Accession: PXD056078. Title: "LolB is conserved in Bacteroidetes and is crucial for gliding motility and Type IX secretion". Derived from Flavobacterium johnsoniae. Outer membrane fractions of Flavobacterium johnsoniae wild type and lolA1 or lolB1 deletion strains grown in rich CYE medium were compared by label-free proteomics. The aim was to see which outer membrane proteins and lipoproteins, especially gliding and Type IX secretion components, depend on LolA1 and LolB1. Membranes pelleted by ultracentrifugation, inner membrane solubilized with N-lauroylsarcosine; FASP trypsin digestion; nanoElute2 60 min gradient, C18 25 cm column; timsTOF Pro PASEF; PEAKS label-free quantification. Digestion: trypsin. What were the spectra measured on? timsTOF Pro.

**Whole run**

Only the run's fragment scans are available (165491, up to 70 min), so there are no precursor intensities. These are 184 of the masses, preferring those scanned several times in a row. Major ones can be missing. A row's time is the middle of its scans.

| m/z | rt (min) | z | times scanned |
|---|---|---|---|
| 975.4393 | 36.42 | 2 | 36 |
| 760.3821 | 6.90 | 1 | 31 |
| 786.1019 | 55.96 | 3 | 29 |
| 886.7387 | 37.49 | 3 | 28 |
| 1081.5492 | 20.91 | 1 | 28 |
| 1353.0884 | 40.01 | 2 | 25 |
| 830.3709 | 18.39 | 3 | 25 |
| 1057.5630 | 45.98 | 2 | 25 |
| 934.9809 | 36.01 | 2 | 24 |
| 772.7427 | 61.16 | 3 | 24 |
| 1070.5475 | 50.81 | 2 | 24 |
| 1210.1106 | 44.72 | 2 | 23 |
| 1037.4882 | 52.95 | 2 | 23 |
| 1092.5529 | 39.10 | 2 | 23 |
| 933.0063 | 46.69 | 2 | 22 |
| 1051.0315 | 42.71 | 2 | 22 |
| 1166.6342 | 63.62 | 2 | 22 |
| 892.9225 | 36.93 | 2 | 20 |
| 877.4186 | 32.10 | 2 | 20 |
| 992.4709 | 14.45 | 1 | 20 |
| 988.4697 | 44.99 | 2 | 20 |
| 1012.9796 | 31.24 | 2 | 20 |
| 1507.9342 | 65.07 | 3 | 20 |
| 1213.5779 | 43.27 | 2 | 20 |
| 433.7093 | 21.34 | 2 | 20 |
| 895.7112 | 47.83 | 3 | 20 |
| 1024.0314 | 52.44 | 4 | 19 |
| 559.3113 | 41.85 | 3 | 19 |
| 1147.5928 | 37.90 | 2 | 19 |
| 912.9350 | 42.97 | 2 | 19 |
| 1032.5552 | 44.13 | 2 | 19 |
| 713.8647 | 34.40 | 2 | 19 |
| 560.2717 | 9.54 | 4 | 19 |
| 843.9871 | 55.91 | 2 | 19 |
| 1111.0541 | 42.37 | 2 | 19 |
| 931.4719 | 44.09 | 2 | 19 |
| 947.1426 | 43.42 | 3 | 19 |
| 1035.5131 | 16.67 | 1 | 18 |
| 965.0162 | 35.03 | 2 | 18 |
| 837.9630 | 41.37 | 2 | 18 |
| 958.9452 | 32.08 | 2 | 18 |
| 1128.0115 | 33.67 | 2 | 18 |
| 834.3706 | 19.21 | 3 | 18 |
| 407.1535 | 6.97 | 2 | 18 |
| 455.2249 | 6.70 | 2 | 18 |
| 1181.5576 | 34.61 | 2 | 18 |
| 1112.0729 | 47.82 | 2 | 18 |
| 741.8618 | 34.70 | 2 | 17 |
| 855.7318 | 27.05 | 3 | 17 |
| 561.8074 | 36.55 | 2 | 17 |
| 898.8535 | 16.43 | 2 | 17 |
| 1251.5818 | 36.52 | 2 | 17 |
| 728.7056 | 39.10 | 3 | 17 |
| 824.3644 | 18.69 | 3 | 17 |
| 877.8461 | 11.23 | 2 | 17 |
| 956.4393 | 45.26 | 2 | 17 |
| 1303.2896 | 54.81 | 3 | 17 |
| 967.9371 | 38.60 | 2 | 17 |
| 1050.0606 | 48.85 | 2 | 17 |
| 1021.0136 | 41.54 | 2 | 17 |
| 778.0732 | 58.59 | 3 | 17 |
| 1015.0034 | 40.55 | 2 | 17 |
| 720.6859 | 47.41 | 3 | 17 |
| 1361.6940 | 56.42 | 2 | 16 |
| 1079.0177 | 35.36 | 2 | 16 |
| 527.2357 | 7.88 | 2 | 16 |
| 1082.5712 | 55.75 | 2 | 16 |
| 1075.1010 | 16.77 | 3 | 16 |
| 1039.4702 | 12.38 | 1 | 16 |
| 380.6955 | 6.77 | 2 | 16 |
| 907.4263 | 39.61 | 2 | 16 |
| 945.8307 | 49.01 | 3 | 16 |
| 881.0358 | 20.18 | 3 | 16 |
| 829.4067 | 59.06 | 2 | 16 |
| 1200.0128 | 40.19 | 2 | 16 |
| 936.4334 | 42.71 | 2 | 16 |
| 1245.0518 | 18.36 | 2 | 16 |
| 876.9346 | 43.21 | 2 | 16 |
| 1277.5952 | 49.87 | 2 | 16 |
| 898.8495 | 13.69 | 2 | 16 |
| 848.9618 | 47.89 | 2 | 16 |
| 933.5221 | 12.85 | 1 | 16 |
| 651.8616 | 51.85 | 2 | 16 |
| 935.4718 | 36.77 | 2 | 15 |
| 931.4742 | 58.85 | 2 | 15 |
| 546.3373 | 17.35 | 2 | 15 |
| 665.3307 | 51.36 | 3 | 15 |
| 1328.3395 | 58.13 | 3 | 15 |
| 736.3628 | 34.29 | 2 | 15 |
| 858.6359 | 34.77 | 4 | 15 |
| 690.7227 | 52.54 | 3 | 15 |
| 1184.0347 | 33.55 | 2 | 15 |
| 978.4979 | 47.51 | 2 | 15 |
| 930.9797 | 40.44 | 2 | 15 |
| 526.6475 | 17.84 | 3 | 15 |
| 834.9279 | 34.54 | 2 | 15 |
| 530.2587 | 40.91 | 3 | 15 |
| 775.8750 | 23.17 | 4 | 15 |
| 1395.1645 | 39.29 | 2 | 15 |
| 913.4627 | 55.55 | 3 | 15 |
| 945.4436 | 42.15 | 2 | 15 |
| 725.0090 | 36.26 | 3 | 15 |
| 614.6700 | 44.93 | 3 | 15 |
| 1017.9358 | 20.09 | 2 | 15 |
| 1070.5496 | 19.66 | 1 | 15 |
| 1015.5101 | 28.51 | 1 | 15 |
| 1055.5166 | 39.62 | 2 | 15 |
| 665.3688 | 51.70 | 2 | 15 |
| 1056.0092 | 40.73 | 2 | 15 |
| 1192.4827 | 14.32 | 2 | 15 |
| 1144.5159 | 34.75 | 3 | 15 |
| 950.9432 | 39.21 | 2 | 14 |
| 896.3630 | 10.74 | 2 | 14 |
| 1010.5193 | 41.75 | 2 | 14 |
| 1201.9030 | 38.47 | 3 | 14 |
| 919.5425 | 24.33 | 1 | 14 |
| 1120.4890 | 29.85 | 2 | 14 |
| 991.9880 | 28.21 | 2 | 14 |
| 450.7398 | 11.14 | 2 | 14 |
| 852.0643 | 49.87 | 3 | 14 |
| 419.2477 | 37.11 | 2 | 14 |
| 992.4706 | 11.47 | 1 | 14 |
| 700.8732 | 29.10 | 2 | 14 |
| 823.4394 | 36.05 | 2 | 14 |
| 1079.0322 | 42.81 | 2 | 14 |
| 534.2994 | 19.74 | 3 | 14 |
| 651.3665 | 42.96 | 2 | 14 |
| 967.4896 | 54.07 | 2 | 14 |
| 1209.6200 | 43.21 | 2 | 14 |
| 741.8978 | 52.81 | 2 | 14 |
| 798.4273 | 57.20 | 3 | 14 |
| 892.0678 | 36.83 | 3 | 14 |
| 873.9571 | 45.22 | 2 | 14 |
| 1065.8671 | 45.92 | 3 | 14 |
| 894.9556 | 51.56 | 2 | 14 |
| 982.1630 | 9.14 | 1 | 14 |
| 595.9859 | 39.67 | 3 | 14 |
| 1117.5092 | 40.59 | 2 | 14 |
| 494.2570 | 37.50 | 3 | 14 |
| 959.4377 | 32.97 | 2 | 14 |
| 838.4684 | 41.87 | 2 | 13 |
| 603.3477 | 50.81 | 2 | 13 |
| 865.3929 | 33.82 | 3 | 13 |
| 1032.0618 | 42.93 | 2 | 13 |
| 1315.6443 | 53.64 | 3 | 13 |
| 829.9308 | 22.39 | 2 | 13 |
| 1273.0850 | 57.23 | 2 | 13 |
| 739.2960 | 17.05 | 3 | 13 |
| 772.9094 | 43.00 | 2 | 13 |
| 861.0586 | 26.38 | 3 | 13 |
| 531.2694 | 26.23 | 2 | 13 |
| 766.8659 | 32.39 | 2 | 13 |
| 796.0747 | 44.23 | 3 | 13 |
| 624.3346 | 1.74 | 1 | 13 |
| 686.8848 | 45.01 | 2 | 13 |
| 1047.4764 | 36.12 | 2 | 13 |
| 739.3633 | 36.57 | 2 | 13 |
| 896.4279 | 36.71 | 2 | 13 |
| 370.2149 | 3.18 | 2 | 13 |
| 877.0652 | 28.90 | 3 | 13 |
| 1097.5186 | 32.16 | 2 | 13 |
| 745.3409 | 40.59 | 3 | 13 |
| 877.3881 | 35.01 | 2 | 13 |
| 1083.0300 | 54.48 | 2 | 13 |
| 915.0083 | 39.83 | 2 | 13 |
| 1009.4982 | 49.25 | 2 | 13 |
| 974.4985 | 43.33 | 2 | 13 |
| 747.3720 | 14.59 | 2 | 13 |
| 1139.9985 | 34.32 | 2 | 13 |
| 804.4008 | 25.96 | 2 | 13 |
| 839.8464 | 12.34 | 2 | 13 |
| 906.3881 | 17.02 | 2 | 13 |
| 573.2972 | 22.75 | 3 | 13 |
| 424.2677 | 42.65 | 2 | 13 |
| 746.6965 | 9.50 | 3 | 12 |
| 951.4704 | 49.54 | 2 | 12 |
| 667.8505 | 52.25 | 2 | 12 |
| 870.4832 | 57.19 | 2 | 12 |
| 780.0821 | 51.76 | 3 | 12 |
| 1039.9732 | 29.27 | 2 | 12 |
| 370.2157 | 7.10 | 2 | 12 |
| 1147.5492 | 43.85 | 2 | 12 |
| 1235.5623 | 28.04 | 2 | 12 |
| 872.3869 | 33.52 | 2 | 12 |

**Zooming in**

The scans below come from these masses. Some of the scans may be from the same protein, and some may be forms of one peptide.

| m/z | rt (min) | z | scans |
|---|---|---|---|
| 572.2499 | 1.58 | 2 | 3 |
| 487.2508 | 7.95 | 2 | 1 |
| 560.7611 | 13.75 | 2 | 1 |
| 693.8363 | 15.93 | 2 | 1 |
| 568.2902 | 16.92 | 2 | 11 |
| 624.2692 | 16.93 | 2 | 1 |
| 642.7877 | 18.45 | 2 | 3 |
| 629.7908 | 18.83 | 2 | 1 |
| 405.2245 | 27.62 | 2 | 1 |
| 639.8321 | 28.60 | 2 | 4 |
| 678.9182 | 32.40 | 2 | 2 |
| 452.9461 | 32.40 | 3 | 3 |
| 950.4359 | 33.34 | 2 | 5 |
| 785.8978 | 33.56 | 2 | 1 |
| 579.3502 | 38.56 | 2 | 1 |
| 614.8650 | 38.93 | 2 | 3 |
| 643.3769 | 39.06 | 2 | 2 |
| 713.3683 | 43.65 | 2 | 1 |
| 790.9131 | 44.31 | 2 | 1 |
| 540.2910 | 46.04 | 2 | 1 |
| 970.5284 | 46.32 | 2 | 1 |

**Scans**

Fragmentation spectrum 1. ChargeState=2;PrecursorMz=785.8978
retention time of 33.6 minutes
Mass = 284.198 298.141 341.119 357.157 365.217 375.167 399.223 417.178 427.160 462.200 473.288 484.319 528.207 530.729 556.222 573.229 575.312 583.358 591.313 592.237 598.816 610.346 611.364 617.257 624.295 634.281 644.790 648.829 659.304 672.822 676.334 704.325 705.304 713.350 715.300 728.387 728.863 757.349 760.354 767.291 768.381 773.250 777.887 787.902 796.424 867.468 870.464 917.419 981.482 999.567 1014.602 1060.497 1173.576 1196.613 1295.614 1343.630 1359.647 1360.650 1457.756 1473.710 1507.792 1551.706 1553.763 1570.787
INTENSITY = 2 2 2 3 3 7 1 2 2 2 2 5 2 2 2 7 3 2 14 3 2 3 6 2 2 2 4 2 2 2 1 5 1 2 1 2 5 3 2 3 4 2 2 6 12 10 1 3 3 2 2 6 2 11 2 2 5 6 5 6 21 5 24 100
Candidates, best first:
1) NPYSEIAWHQLGR - 0.99
From: Tfp pilus assembly protein PilF (SAMN05444388_105338, A0A1M7BB16)
Interpreted peaks: b3-H2O 357.16, b3 375.17, b4 462.20, y4 473.29, b5-H2O 573.23, y10 2+ 598.82, y5 610.35, a6 676.33, b6 704.33, y12 2+ 728.86, b7-H2O 757.35, y6 796.42, y7 867.47, y10 1196.61, precursor 1570.79
Probably mixed in: VLADLAM(+15.99)NHPEAFK [z=2] - b3 284.20, y3 365.22, b4 399.22, y5 591.31, b9 981.48, y9 1060.50, y10 1173.58, y12 1359.65

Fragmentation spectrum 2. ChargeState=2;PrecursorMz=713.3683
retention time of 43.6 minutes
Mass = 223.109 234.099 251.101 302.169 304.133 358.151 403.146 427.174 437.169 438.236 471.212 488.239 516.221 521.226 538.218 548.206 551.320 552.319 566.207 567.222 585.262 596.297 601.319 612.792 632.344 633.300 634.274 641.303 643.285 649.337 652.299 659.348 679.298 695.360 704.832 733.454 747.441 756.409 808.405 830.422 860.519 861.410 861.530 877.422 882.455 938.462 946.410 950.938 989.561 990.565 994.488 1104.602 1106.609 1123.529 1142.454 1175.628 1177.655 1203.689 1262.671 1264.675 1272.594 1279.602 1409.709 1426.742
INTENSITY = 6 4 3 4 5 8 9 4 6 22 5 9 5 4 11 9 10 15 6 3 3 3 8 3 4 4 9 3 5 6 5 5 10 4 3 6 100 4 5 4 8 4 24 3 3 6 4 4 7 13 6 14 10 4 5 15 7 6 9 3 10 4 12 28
Candidates, best first:
1) YSADELPVIGFSK - 0.99
From: Protein tyrosine phosphatase (Fjoh_4421, A5FBI8)
Interpreted peaks: a2 223.11, b2 251.10, b3-H2O 304.13, int. SADE 403.15, b4 437.17, y4 438.24, a5 538.22, b5-H2O 548.21, y5 551.32, b5 566.21, b6 679.30, y7 747.44, y8 860.52, y9 989.56, y10 1104.60, y11 1175.63, y12 1262.67, b12 1279.60

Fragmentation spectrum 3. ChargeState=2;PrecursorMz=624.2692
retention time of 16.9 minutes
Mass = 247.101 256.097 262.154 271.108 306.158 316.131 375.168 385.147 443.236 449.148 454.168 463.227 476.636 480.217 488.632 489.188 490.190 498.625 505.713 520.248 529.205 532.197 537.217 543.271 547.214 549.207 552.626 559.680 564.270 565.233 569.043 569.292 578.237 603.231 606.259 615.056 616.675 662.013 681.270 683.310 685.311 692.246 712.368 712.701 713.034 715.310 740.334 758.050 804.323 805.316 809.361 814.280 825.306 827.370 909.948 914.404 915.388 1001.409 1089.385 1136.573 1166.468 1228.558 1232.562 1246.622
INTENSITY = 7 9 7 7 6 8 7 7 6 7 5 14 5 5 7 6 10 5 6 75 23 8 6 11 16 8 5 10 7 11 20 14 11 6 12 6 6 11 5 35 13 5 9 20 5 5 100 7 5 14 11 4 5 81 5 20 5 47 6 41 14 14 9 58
Candidates, best first: no peptide assigned

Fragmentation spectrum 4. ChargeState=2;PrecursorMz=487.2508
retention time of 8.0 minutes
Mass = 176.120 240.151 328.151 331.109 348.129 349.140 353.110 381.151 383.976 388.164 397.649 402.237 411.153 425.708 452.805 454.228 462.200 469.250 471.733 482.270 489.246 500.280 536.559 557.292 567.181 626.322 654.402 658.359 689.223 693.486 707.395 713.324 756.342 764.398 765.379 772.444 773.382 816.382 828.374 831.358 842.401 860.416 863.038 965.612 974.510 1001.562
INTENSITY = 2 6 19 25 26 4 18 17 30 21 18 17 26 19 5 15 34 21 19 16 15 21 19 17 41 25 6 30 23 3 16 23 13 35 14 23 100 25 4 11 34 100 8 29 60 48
Candidates, best first:
1) ISDGTPQQK - 0.90
From: Protein tyrosine phosphatase (Fjoh_4421, A5FBI8)
Interpreted peaks: y4-H2O 482.27, y4 500.28, y6 658.36, y7-NH3 756.34, y7 773.38, y8-H2O 842.40, y8 860.42

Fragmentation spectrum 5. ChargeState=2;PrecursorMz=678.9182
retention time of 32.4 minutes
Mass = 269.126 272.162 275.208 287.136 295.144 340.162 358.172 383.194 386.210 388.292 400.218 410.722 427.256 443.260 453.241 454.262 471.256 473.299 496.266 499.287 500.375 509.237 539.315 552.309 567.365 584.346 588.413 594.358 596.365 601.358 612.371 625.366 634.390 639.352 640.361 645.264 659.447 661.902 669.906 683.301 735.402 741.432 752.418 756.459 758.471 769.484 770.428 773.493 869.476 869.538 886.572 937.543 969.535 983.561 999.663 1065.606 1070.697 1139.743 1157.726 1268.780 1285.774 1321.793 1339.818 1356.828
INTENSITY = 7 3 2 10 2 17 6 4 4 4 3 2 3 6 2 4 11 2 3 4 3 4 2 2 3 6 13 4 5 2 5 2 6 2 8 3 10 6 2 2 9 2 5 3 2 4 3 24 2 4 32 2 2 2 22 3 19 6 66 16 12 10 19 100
Candidates, best first:
1) AQSALLNASILKK - 0.99
From: Succinate dehydrogenase / fumarate reductase cytochrome b subunit (SAMN05444388_109142, A0A1M5S6T2)
Interpreted peaks: b3-H2O 269.13, int. SAL 272.16, y2 275.21, b3 287.14, b4-H2O 340.16, b4 358.17, y3 388.29, int. QSAL 400.22, a5 443.26, b5-H2O 453.24, b5 471.26, b6 584.35, y5 588.41, y12-H2O 2+ 634.39, y6 659.45, precursor-H2O 2+ 669.91, y7-NH3 756.46, y7 773.49, y8-NH3 869.54, y8 886.57, b10 969.54, y9 999.66, b11-NH3 1065.61, y10 1070.70, y11 1157.73, y12 1285.77, precursor 1356.83

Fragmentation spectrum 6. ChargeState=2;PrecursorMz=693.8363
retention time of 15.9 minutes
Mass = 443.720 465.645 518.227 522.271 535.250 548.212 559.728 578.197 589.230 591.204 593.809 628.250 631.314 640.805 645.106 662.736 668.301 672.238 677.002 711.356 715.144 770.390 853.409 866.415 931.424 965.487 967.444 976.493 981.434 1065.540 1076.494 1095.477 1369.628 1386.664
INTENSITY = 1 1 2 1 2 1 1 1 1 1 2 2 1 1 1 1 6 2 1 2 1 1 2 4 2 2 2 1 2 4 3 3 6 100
Candidates, best first:
1) KYNEAIESYNR - 0.60
2) something unlisted - 0.40
From: Tfp pilus assembly protein PilF (SAMN05444388_105338, A0A1M7BB16), if the peptide is right
Interpreted peaks: b4-NH3 518.23, b4 535.25, y5 668.30, precursor 1386.66

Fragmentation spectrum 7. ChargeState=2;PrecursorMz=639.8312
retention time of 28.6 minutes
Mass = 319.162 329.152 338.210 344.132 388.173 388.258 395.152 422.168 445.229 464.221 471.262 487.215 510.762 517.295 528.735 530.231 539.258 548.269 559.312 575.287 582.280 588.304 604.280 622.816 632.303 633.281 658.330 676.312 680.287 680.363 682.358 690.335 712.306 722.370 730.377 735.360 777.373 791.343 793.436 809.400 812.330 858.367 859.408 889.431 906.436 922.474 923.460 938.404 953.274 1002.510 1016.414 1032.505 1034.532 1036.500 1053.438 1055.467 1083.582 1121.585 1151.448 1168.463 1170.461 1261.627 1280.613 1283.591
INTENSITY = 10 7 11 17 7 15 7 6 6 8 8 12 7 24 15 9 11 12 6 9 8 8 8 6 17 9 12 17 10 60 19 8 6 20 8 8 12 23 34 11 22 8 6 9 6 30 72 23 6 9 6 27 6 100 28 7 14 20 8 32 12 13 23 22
Candidates, best first: no peptide assigned

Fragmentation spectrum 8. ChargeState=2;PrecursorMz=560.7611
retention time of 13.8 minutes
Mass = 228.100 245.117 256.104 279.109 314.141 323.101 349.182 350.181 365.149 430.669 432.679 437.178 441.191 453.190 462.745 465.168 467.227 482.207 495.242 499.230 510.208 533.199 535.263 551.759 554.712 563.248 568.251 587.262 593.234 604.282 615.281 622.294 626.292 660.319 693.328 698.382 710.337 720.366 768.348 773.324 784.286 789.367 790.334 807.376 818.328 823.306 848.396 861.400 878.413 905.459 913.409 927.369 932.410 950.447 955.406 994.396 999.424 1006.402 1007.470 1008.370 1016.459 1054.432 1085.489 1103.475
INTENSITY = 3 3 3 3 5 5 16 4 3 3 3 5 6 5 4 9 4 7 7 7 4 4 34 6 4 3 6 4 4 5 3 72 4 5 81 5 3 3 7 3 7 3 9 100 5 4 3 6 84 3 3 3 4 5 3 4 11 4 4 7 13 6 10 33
Candidates, best first:
1) NGAANASWSSR - 0.99
From: Succinate dehydrogenase / fumarate reductase cytochrome b subunit (SAMN05444388_109142, A0A1M5S6T2)
Interpreted peaks: b4 314.14, y3 349.18, b6-NH3 482.21, b6 499.23, y4 535.26, precursor-H2O 2+ 551.76, b7-H2O 568.25, y5-H2O 604.28, y5 622.29, y6 693.33, y7-H2O 789.37, y7 807.38, y8 878.41, y9-NH3 932.41

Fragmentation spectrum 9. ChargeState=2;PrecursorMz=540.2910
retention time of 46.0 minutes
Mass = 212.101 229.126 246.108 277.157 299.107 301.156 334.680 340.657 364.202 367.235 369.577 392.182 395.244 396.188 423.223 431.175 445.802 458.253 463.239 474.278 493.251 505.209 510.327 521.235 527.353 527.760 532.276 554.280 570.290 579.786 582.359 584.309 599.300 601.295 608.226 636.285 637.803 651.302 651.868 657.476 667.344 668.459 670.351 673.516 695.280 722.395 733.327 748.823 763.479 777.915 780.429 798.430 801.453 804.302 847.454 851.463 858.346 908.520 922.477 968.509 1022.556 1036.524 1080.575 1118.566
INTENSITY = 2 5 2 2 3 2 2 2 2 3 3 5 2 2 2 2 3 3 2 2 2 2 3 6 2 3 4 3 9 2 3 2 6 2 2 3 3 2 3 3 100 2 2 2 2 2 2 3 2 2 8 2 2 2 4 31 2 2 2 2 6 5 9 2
Candidates, best first:
1) EVAIPFFEK - 0.99
From: DUF4304 domain-containing protein (Fjoh_3638, A5FDR9)
Interpreted peaks: y3 423.22, int. PFFE 521.24, y4 570.29, y5 667.34, y6 780.43, y7 851.46

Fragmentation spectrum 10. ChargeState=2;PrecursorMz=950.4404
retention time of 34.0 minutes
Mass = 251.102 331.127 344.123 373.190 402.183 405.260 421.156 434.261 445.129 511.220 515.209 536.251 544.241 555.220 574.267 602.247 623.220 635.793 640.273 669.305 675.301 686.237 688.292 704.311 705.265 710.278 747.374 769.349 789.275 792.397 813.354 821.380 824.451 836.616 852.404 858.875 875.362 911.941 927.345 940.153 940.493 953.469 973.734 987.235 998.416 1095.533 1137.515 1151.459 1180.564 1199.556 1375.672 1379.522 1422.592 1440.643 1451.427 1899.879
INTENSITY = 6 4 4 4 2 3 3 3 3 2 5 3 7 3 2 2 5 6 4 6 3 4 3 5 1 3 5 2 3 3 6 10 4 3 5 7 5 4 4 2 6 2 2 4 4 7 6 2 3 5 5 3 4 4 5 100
Candidates, best first:
1) MQLSNEEEDYNLSLSK - 0.90
From: Tfp pilus assembly protein PilF (SAMN05444388_105338, A0A1M7BB16)
Interpreted peaks: b3 373.19, y4 434.26, b5 574.27, y7 824.45, y12 1440.64

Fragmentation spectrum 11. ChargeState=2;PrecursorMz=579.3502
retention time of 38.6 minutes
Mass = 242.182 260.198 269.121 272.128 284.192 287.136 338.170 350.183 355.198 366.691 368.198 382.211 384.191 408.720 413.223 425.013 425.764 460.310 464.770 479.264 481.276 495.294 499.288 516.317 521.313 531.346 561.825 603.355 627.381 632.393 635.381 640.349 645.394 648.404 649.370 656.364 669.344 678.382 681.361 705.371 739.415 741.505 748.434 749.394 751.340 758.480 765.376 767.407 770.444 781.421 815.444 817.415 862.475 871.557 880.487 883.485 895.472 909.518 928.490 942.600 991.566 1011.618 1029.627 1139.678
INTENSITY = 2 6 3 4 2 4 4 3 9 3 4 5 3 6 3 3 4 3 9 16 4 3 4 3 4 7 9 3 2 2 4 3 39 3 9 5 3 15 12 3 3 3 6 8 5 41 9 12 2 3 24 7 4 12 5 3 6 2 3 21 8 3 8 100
Candidates, best first:
1) QSALLNASILK - 0.99
From: Succinate dehydrogenase / fumarate reductase cytochrome b subunit (SAMN05444388_109142, A0A1M5S6T2)
Interpreted peaks: y2 260.20, b3-H2O 269.12, b3 287.14, b4-H2O 382.21, y4 460.31, b5-H2O 495.29, y5 531.35, y6-H2O 627.38, y6 645.39, b7-NH3 681.36, y7 758.48, b8-H2O 767.41, y8 871.56, b9-H2O 880.49, y9 942.60, y10-H2O 1011.62, y10 1029.63

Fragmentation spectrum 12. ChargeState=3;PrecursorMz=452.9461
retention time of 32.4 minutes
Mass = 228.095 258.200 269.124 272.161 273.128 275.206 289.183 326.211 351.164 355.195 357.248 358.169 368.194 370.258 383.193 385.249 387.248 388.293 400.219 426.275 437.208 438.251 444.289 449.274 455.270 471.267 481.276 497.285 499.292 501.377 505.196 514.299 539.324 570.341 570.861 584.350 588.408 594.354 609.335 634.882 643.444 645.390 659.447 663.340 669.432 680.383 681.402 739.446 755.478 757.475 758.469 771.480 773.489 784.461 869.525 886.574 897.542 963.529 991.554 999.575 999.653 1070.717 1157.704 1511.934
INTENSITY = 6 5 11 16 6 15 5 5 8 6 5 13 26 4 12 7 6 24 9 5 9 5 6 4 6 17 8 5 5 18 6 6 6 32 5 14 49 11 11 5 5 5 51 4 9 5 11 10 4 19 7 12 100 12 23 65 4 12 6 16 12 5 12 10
The same neutral mass as scan 5, at another charge and at about the same time. Recurring here: scan 5's b4, y2, y3, y5, y6, y7, y8 and y9.
Candidates, best first:
1) AQSALLNASILKK - 0.99
From: Succinate dehydrogenase / fumarate reductase cytochrome b subunit (SAMN05444388_109142, A0A1M5S6T2)
Interpreted peaks: b3-H2O 269.12, int. SAL 272.16, y2 275.21, b4 358.17, y7 2+ 387.25, y3 388.29, int. QSAL 400.22, y4 501.38, y11-NH3 2+ 570.86, y5 588.41, y12-NH3 2+ 634.88, y6 659.45, y7-H2O 755.48, y7 773.49, y8 886.57, y9 999.65

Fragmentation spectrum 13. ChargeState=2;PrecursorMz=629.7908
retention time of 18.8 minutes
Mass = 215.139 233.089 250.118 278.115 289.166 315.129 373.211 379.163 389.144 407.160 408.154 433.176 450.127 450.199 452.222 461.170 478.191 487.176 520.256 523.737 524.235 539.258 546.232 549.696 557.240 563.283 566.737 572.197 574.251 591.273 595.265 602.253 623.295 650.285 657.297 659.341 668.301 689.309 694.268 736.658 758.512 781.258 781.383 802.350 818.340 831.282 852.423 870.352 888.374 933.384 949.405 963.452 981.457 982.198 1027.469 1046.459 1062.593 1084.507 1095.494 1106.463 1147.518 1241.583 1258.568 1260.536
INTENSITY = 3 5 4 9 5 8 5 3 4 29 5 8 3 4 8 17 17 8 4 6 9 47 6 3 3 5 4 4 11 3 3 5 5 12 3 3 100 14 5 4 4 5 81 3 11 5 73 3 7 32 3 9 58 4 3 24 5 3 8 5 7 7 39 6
Candidates, best first:
1) YNEAIESYNR - 0.99
From: Tfp pilus assembly protein PilF (SAMN05444388_105338, A0A1M7BB16)
Interpreted peaks: a2 250.12, b2 278.12, y2 289.17, int. NEA 315.13, a3 379.16, b3-H2O 389.14, b3 407.16, a4 450.20, y3 452.22, b4-NH3 461.17, b4 478.19, y4 539.26, a5 563.28, b5-NH3 574.25, b5 591.27, y5-H2O 650.29, y5 668.30, y6 781.38, y7 852.42, y8-H2O 963.45, y8 981.46, y9 1095.49, precursor 1258.57

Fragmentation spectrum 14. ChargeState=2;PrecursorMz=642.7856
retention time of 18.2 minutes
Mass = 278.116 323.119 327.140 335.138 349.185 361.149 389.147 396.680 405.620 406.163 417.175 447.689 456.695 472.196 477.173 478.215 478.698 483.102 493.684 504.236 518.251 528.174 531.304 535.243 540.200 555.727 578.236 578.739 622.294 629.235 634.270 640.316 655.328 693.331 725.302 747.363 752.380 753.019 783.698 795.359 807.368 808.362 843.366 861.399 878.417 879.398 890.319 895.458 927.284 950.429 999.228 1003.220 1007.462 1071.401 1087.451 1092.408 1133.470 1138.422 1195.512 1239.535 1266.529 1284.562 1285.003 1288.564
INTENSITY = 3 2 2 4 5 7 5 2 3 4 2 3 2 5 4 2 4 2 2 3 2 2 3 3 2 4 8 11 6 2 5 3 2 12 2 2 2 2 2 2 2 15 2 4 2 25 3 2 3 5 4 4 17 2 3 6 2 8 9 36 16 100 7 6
Against scan 8, the neutral mass is about 164.05 Da heavier. Shared peaks include scan 8's y3, y5 and y6.
Candidates, best first:
1) YNGAAN(+0.98)ASWSSR - 0.99
From: Succinate dehydrogenase / fumarate reductase cytochrome b subunit (SAMN05444388_109142, A0A1M5S6T2)
Interpreted peaks: b2 278.12, b3 335.14, y3 349.19, b4-NH3 389.15, y10 2+ 504.24, y5 622.29, precursor-NH3 2+ 634.27, y6 693.33, y7 808.36, y8-H2O 861.40, y8 879.40, y9 950.43, y10 1007.46, precursor 1284.56

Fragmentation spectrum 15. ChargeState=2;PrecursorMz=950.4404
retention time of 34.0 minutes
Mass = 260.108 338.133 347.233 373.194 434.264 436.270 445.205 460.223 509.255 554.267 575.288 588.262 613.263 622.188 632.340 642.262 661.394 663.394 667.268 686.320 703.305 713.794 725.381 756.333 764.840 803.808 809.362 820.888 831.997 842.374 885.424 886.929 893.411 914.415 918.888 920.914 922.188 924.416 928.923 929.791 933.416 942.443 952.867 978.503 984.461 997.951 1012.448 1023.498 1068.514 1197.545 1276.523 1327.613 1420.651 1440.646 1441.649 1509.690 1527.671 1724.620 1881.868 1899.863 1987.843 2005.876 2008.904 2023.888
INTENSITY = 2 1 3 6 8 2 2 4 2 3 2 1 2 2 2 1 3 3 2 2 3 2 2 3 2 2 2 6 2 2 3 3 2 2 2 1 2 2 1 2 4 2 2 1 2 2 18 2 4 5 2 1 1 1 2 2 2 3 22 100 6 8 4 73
The same precursor as scan 10 and at about the same time. Shared peaks include that scan's b3, y4 and y12.
Candidates, best first:
1) MQLSNEEEDYNLSLSK - 0.90
From: Tfp pilus assembly protein PilF (SAMN05444388_105338, A0A1M7BB16)
Interpreted peaks: b2 260.11, y3 347.23, b3 373.19, y4 434.26, b4 460.22, y6 661.39, b6 703.31, y14 2+ 820.89, y9 1068.51, y10 1197.55, y12 1440.65, y12 M+1 1441.65, y13-H2O 1509.69, y13 1527.67, precursor 1899.86

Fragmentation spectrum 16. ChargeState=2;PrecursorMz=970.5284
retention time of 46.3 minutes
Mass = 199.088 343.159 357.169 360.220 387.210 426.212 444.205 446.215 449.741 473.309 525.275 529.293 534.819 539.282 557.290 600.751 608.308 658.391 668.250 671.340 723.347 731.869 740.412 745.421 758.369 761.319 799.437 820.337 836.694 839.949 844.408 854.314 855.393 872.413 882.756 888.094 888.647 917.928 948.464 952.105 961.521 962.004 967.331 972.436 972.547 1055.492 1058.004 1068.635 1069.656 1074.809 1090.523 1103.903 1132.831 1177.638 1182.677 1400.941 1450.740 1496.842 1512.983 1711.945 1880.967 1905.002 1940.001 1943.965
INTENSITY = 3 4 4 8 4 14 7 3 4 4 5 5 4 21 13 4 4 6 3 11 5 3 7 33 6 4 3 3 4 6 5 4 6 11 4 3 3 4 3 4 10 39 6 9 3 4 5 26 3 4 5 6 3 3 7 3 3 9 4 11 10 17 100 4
Candidates, best first:
1) DINTINSNPLLSNAIGGVK - 0.99
From: DUF2007 domain-containing protein (Fjoh_0813, A5FLR5)
Interpreted peaks: b3 343.16, y4 360.22, b4 444.21, y5 473.31, a5 529.29, y11 2+ 534.82, b5-H2O 539.28, b5 557.29, y7 658.39, b6 671.34, y15-NH3 2+ 740.41, y8 745.42, b7 758.37, y16 2+ 799.44, a8 844.41, b8-NH3 855.39, b8 872.41, precursor-H2O 2+ 961.52, precursor-NH3 2+ 962.00, y11 1068.64, b11-H2O 1177.64, y12 1182.68, b14-NH3 1450.74, y15 1496.84, y17 1711.95

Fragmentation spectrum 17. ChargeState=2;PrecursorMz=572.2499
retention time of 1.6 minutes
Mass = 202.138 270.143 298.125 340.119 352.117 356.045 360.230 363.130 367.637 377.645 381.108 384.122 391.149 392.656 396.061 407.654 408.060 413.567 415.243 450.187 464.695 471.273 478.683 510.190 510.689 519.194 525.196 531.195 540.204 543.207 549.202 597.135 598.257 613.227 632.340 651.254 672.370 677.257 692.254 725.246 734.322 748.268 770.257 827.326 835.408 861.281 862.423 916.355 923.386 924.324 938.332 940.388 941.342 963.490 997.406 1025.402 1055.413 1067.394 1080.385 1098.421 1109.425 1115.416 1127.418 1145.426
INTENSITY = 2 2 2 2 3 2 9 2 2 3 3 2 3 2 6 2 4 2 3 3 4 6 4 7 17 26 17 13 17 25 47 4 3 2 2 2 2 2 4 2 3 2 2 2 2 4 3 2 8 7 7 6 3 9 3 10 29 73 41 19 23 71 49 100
Candidates, best first: no confident match

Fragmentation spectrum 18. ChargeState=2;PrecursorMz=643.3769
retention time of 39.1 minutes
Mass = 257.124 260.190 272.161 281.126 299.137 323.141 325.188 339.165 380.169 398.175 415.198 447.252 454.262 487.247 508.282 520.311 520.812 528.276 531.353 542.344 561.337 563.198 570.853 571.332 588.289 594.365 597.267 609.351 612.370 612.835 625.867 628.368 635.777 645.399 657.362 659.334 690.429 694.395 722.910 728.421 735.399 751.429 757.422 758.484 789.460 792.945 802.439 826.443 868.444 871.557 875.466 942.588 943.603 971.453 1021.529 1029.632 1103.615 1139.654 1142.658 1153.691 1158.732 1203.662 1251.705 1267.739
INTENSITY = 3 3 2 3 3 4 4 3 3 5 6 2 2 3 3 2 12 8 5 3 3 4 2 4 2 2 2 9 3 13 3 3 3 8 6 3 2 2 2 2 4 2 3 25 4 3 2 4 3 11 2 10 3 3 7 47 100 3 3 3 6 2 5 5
Compared with scan 11, this peptide measures about 128.05 Da heavier. Shared peaks include scan 11's y5, y6, y7, y8, y9 and y10. Moved by the same mass: that scan's b3 to 415.20 (b4 here).
Candidates, best first:
1) (+57.02)-AQSALLNASILK - 0.70
2) something unlisted - 0.30
From: Succinate dehydrogenase / fumarate reductase cytochrome b subunit (SAMN05444388_109142, A0A1M5S6T2), if the peptide is right
Interpreted peaks: b2 257.12, int. SAL 272.16, b4-NH3 398.18, b4 415.20, b5 528.28, y5 531.35, y6-NH3 628.37, y6 645.40, y7 758.48, b8 826.44, y8 871.56, y9 942.59, y10 1029.63, b11 1139.65

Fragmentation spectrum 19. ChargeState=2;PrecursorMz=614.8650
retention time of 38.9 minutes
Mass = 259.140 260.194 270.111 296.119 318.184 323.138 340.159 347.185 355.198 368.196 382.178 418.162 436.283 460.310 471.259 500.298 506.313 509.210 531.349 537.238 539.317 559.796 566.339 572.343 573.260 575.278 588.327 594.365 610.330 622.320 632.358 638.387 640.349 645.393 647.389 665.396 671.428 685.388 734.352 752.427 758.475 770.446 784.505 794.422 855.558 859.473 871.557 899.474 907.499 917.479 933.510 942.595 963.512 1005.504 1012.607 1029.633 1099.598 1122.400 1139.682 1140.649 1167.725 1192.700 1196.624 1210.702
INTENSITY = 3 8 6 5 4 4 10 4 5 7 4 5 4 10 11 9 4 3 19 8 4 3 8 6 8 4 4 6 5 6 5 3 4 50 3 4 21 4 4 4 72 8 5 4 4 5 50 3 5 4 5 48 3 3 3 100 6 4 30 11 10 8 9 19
Relative to scan 11, this peptide measures about 71.03 Da heavier. Shared peaks include scan 11's y2, y4, y5, y6, y7, y8, y9 and y10.
Candidates, best first:
1) AQSALLNASILK - 0.99
From: Succinate dehydrogenase / fumarate reductase cytochrome b subunit (SAMN05444388_109142, A0A1M5S6T2)
Interpreted peaks: a3 259.14, y2 260.19, b3-NH3 270.11, b4-H2O 340.16, y8 2+ 436.28, y4 460.31, b5 471.26, y10-H2O 2+ 506.31, y5 531.35, y6 645.39, y7 758.48, y8 871.56, y9 942.60, y10-NH3 1012.61, y10 1029.63, y11-H2O 1139.68, y11-NH3 1140.65

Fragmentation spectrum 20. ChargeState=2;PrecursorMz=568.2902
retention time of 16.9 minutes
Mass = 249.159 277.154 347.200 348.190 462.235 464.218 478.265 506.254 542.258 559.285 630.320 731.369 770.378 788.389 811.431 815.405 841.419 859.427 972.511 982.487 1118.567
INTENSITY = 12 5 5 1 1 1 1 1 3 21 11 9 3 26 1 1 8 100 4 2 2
Candidates, best first:
1) YIAGTAPDATR - 0.99
From: Succinate dehydrogenase / fumarate reductase cytochrome b subunit (SAMN05444388_109142, A0A1M5S6T2)
Interpreted peaks: a2 249.16, b2 277.15, y3 347.20, b3 348.19, y4 462.24, a5 478.27, b5 506.25, y5-NH3 542.26, y5 559.29, y6 630.32, y7 731.37, y8-H2O 770.38, y8 788.39, y9-H2O 841.42, y9 859.43, y10 972.51

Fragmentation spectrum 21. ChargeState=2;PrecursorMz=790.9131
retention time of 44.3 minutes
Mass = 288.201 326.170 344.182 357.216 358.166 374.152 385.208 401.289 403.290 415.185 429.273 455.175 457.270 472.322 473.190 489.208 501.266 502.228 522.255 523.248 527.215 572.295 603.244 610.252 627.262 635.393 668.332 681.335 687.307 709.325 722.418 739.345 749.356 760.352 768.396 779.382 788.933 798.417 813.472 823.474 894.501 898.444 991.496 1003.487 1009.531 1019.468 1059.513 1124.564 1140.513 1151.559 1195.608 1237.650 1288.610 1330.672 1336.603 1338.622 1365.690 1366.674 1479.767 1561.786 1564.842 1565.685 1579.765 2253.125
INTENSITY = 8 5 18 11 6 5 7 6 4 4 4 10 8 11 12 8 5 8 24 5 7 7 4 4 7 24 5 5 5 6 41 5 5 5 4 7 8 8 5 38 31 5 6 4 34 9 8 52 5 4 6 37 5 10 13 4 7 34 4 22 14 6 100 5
Candidates, best first:
1) TIELDDATSYALLR - 0.99
From: Tfp pilus assembly protein PilF (SAMN05444388_105338, A0A1M7BB16)
Interpreted peaks: y2 288.20, b3-H2O 326.17, b3 344.18, y3 401.29, int. LDDA 415.19, a4 429.27, b4 457.27, y4 472.32, int. ELDD 473.19, b5 572.30, y5 635.39, b6 687.31, y6 722.42, y7 823.47, y8 894.50, y9 1009.53, y10 1124.56, y11 1237.65, y12 1366.67, y13 1479.77

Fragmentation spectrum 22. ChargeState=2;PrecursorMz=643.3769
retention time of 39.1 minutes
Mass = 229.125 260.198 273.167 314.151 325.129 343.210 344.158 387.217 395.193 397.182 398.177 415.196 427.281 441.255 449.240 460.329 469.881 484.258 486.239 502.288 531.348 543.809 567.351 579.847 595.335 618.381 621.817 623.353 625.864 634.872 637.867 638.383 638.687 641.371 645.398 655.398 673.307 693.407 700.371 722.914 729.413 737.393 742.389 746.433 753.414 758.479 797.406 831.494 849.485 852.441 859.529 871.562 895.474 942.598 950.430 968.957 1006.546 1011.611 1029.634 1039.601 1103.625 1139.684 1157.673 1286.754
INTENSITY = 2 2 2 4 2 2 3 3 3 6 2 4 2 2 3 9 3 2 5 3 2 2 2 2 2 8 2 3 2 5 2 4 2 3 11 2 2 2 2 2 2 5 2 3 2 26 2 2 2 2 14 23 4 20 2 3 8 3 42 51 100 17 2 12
Compared with scan 19, the neutral mass is about 57.02 Da heavier. The peaks in common include scan 19's y2, y5, y6, y7, y8, y9 and y10.
Candidates, best first:
1) (+57.02)-AQSALLNASILK - 0.70
2) something unlisted - 0.30
From: Succinate dehydrogenase / fumarate reductase cytochrome b subunit (SAMN05444388_109142, A0A1M5S6T2), if the peptide is right
Interpreted peaks: y2 260.20, b3 344.16, b4-H2O 397.18, b4 415.20, y8-H2O 2+ 427.28, y5 531.35, b6-H2O 623.35, precursor-NH3 2+ 634.87, b6 641.37, y6 645.40, b7-H2O 737.39, y7 758.48, y8 871.56, b9-H2O 895.47, y9 942.60, y10-H2O 1011.61, y10 1029.63, y11-H2O 1139.68

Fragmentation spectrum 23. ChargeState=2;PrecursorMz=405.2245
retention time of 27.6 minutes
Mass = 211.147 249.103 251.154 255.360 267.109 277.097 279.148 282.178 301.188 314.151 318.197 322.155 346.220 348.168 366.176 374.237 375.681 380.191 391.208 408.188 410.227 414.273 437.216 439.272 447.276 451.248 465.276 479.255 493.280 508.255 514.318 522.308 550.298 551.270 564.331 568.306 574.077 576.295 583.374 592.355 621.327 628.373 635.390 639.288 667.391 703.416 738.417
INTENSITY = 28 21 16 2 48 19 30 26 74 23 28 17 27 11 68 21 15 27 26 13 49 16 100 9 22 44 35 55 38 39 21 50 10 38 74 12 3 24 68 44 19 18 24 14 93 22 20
Candidates, best first: not identified

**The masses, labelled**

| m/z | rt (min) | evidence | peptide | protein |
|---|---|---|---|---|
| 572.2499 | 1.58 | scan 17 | unknown | - |
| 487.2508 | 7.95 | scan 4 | ISDGTPQQK | Protein tyrosine phosphatase (A5FBI8) |
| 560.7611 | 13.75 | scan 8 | NGAANASWSSR | Succinate dehydrogenase / fumarate reductase cytochrome b subunit (A0A1M5S6T2) |
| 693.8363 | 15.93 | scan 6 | KYNEAIESYNR (uncertain) | Tfp pilus assembly protein PilF (A0A1M7BB16), if the peptide is right |
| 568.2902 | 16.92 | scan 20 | YIAGTAPDATR | Succinate dehydrogenase / fumarate reductase cytochrome b subunit (A0A1M5S6T2) |
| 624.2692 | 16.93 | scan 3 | unknown | - |
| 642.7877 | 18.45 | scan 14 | YNGAAN(+0.98)ASWSSR | Succinate dehydrogenase / fumarate reductase cytochrome b subunit (A0A1M5S6T2) |
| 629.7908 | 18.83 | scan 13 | YNEAIESYNR | Tfp pilus assembly protein PilF (A0A1M7BB16) |
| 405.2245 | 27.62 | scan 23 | unknown | - |
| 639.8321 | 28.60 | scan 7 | unknown | - |
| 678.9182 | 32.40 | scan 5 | AQSALLNASILKK | Succinate dehydrogenase / fumarate reductase cytochrome b subunit (A0A1M5S6T2) |
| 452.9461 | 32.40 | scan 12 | AQSALLNASILKK | Succinate dehydrogenase / fumarate reductase cytochrome b subunit (A0A1M5S6T2) |
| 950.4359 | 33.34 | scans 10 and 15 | MQLSNEEEDYNLSLSK | Tfp pilus assembly protein PilF (A0A1M7BB16) |
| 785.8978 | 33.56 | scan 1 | NPYSEIAWHQLGR | Tfp pilus assembly protein PilF (A0A1M7BB16) |
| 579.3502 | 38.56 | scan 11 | QSALLNASILK | Succinate dehydrogenase / fumarate reductase cytochrome b subunit (A0A1M5S6T2) |
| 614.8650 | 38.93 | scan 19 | AQSALLNASILK | Succinate dehydrogenase / fumarate reductase cytochrome b subunit (A0A1M5S6T2) |
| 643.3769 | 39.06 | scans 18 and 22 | (+57.02)-AQSALLNASILK (uncertain) | Succinate dehydrogenase / fumarate reductase cytochrome b subunit (A0A1M5S6T2), if the peptide is right |
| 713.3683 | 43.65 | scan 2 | YSADELPVIGFSK | Protein tyrosine phosphatase (A5FBI8) |
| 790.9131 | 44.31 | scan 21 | TIELDDATSYALLR | Tfp pilus assembly protein PilF (A0A1M7BB16) |
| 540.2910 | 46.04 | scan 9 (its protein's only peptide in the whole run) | EVAIPFFEK | DUF4304 domain-containing protein (A5FDR9) (rests on one peptide) |
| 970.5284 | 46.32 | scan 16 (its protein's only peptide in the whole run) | DINTINSNPLLSNAIGGVK | DUF2007 domain-containing protein (A5FLR5) (rests on one peptide) |

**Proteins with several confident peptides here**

- Scans 1, 10, 13, 15 and 21: 4 peptides of Tfp pilus assembly protein PilF (SAMN05444388_105338, A0A1M7BB16). These scans cover residues 1-16, 197-209 and 251-274 of its 464 residues. Scan 6 may belong here too.
- Scans 2 and 4: 2 peptides of Protein tyrosine phosphatase (Fjoh_4421, A5FBI8). These scans cover residues 117-129 and 173-181 of its 204 residues.
- Scans 5, 8, 11, 12, 14, 19 and 20: 6 peptides of Succinate dehydrogenase / fumarate reductase cytochrome b subunit (SAMN05444388_109142, A0A1M5S6T2). These scans cover residues 2-14, 95-106 and 135-145 of its 221 residues. Scans 18 and 22 may belong here too.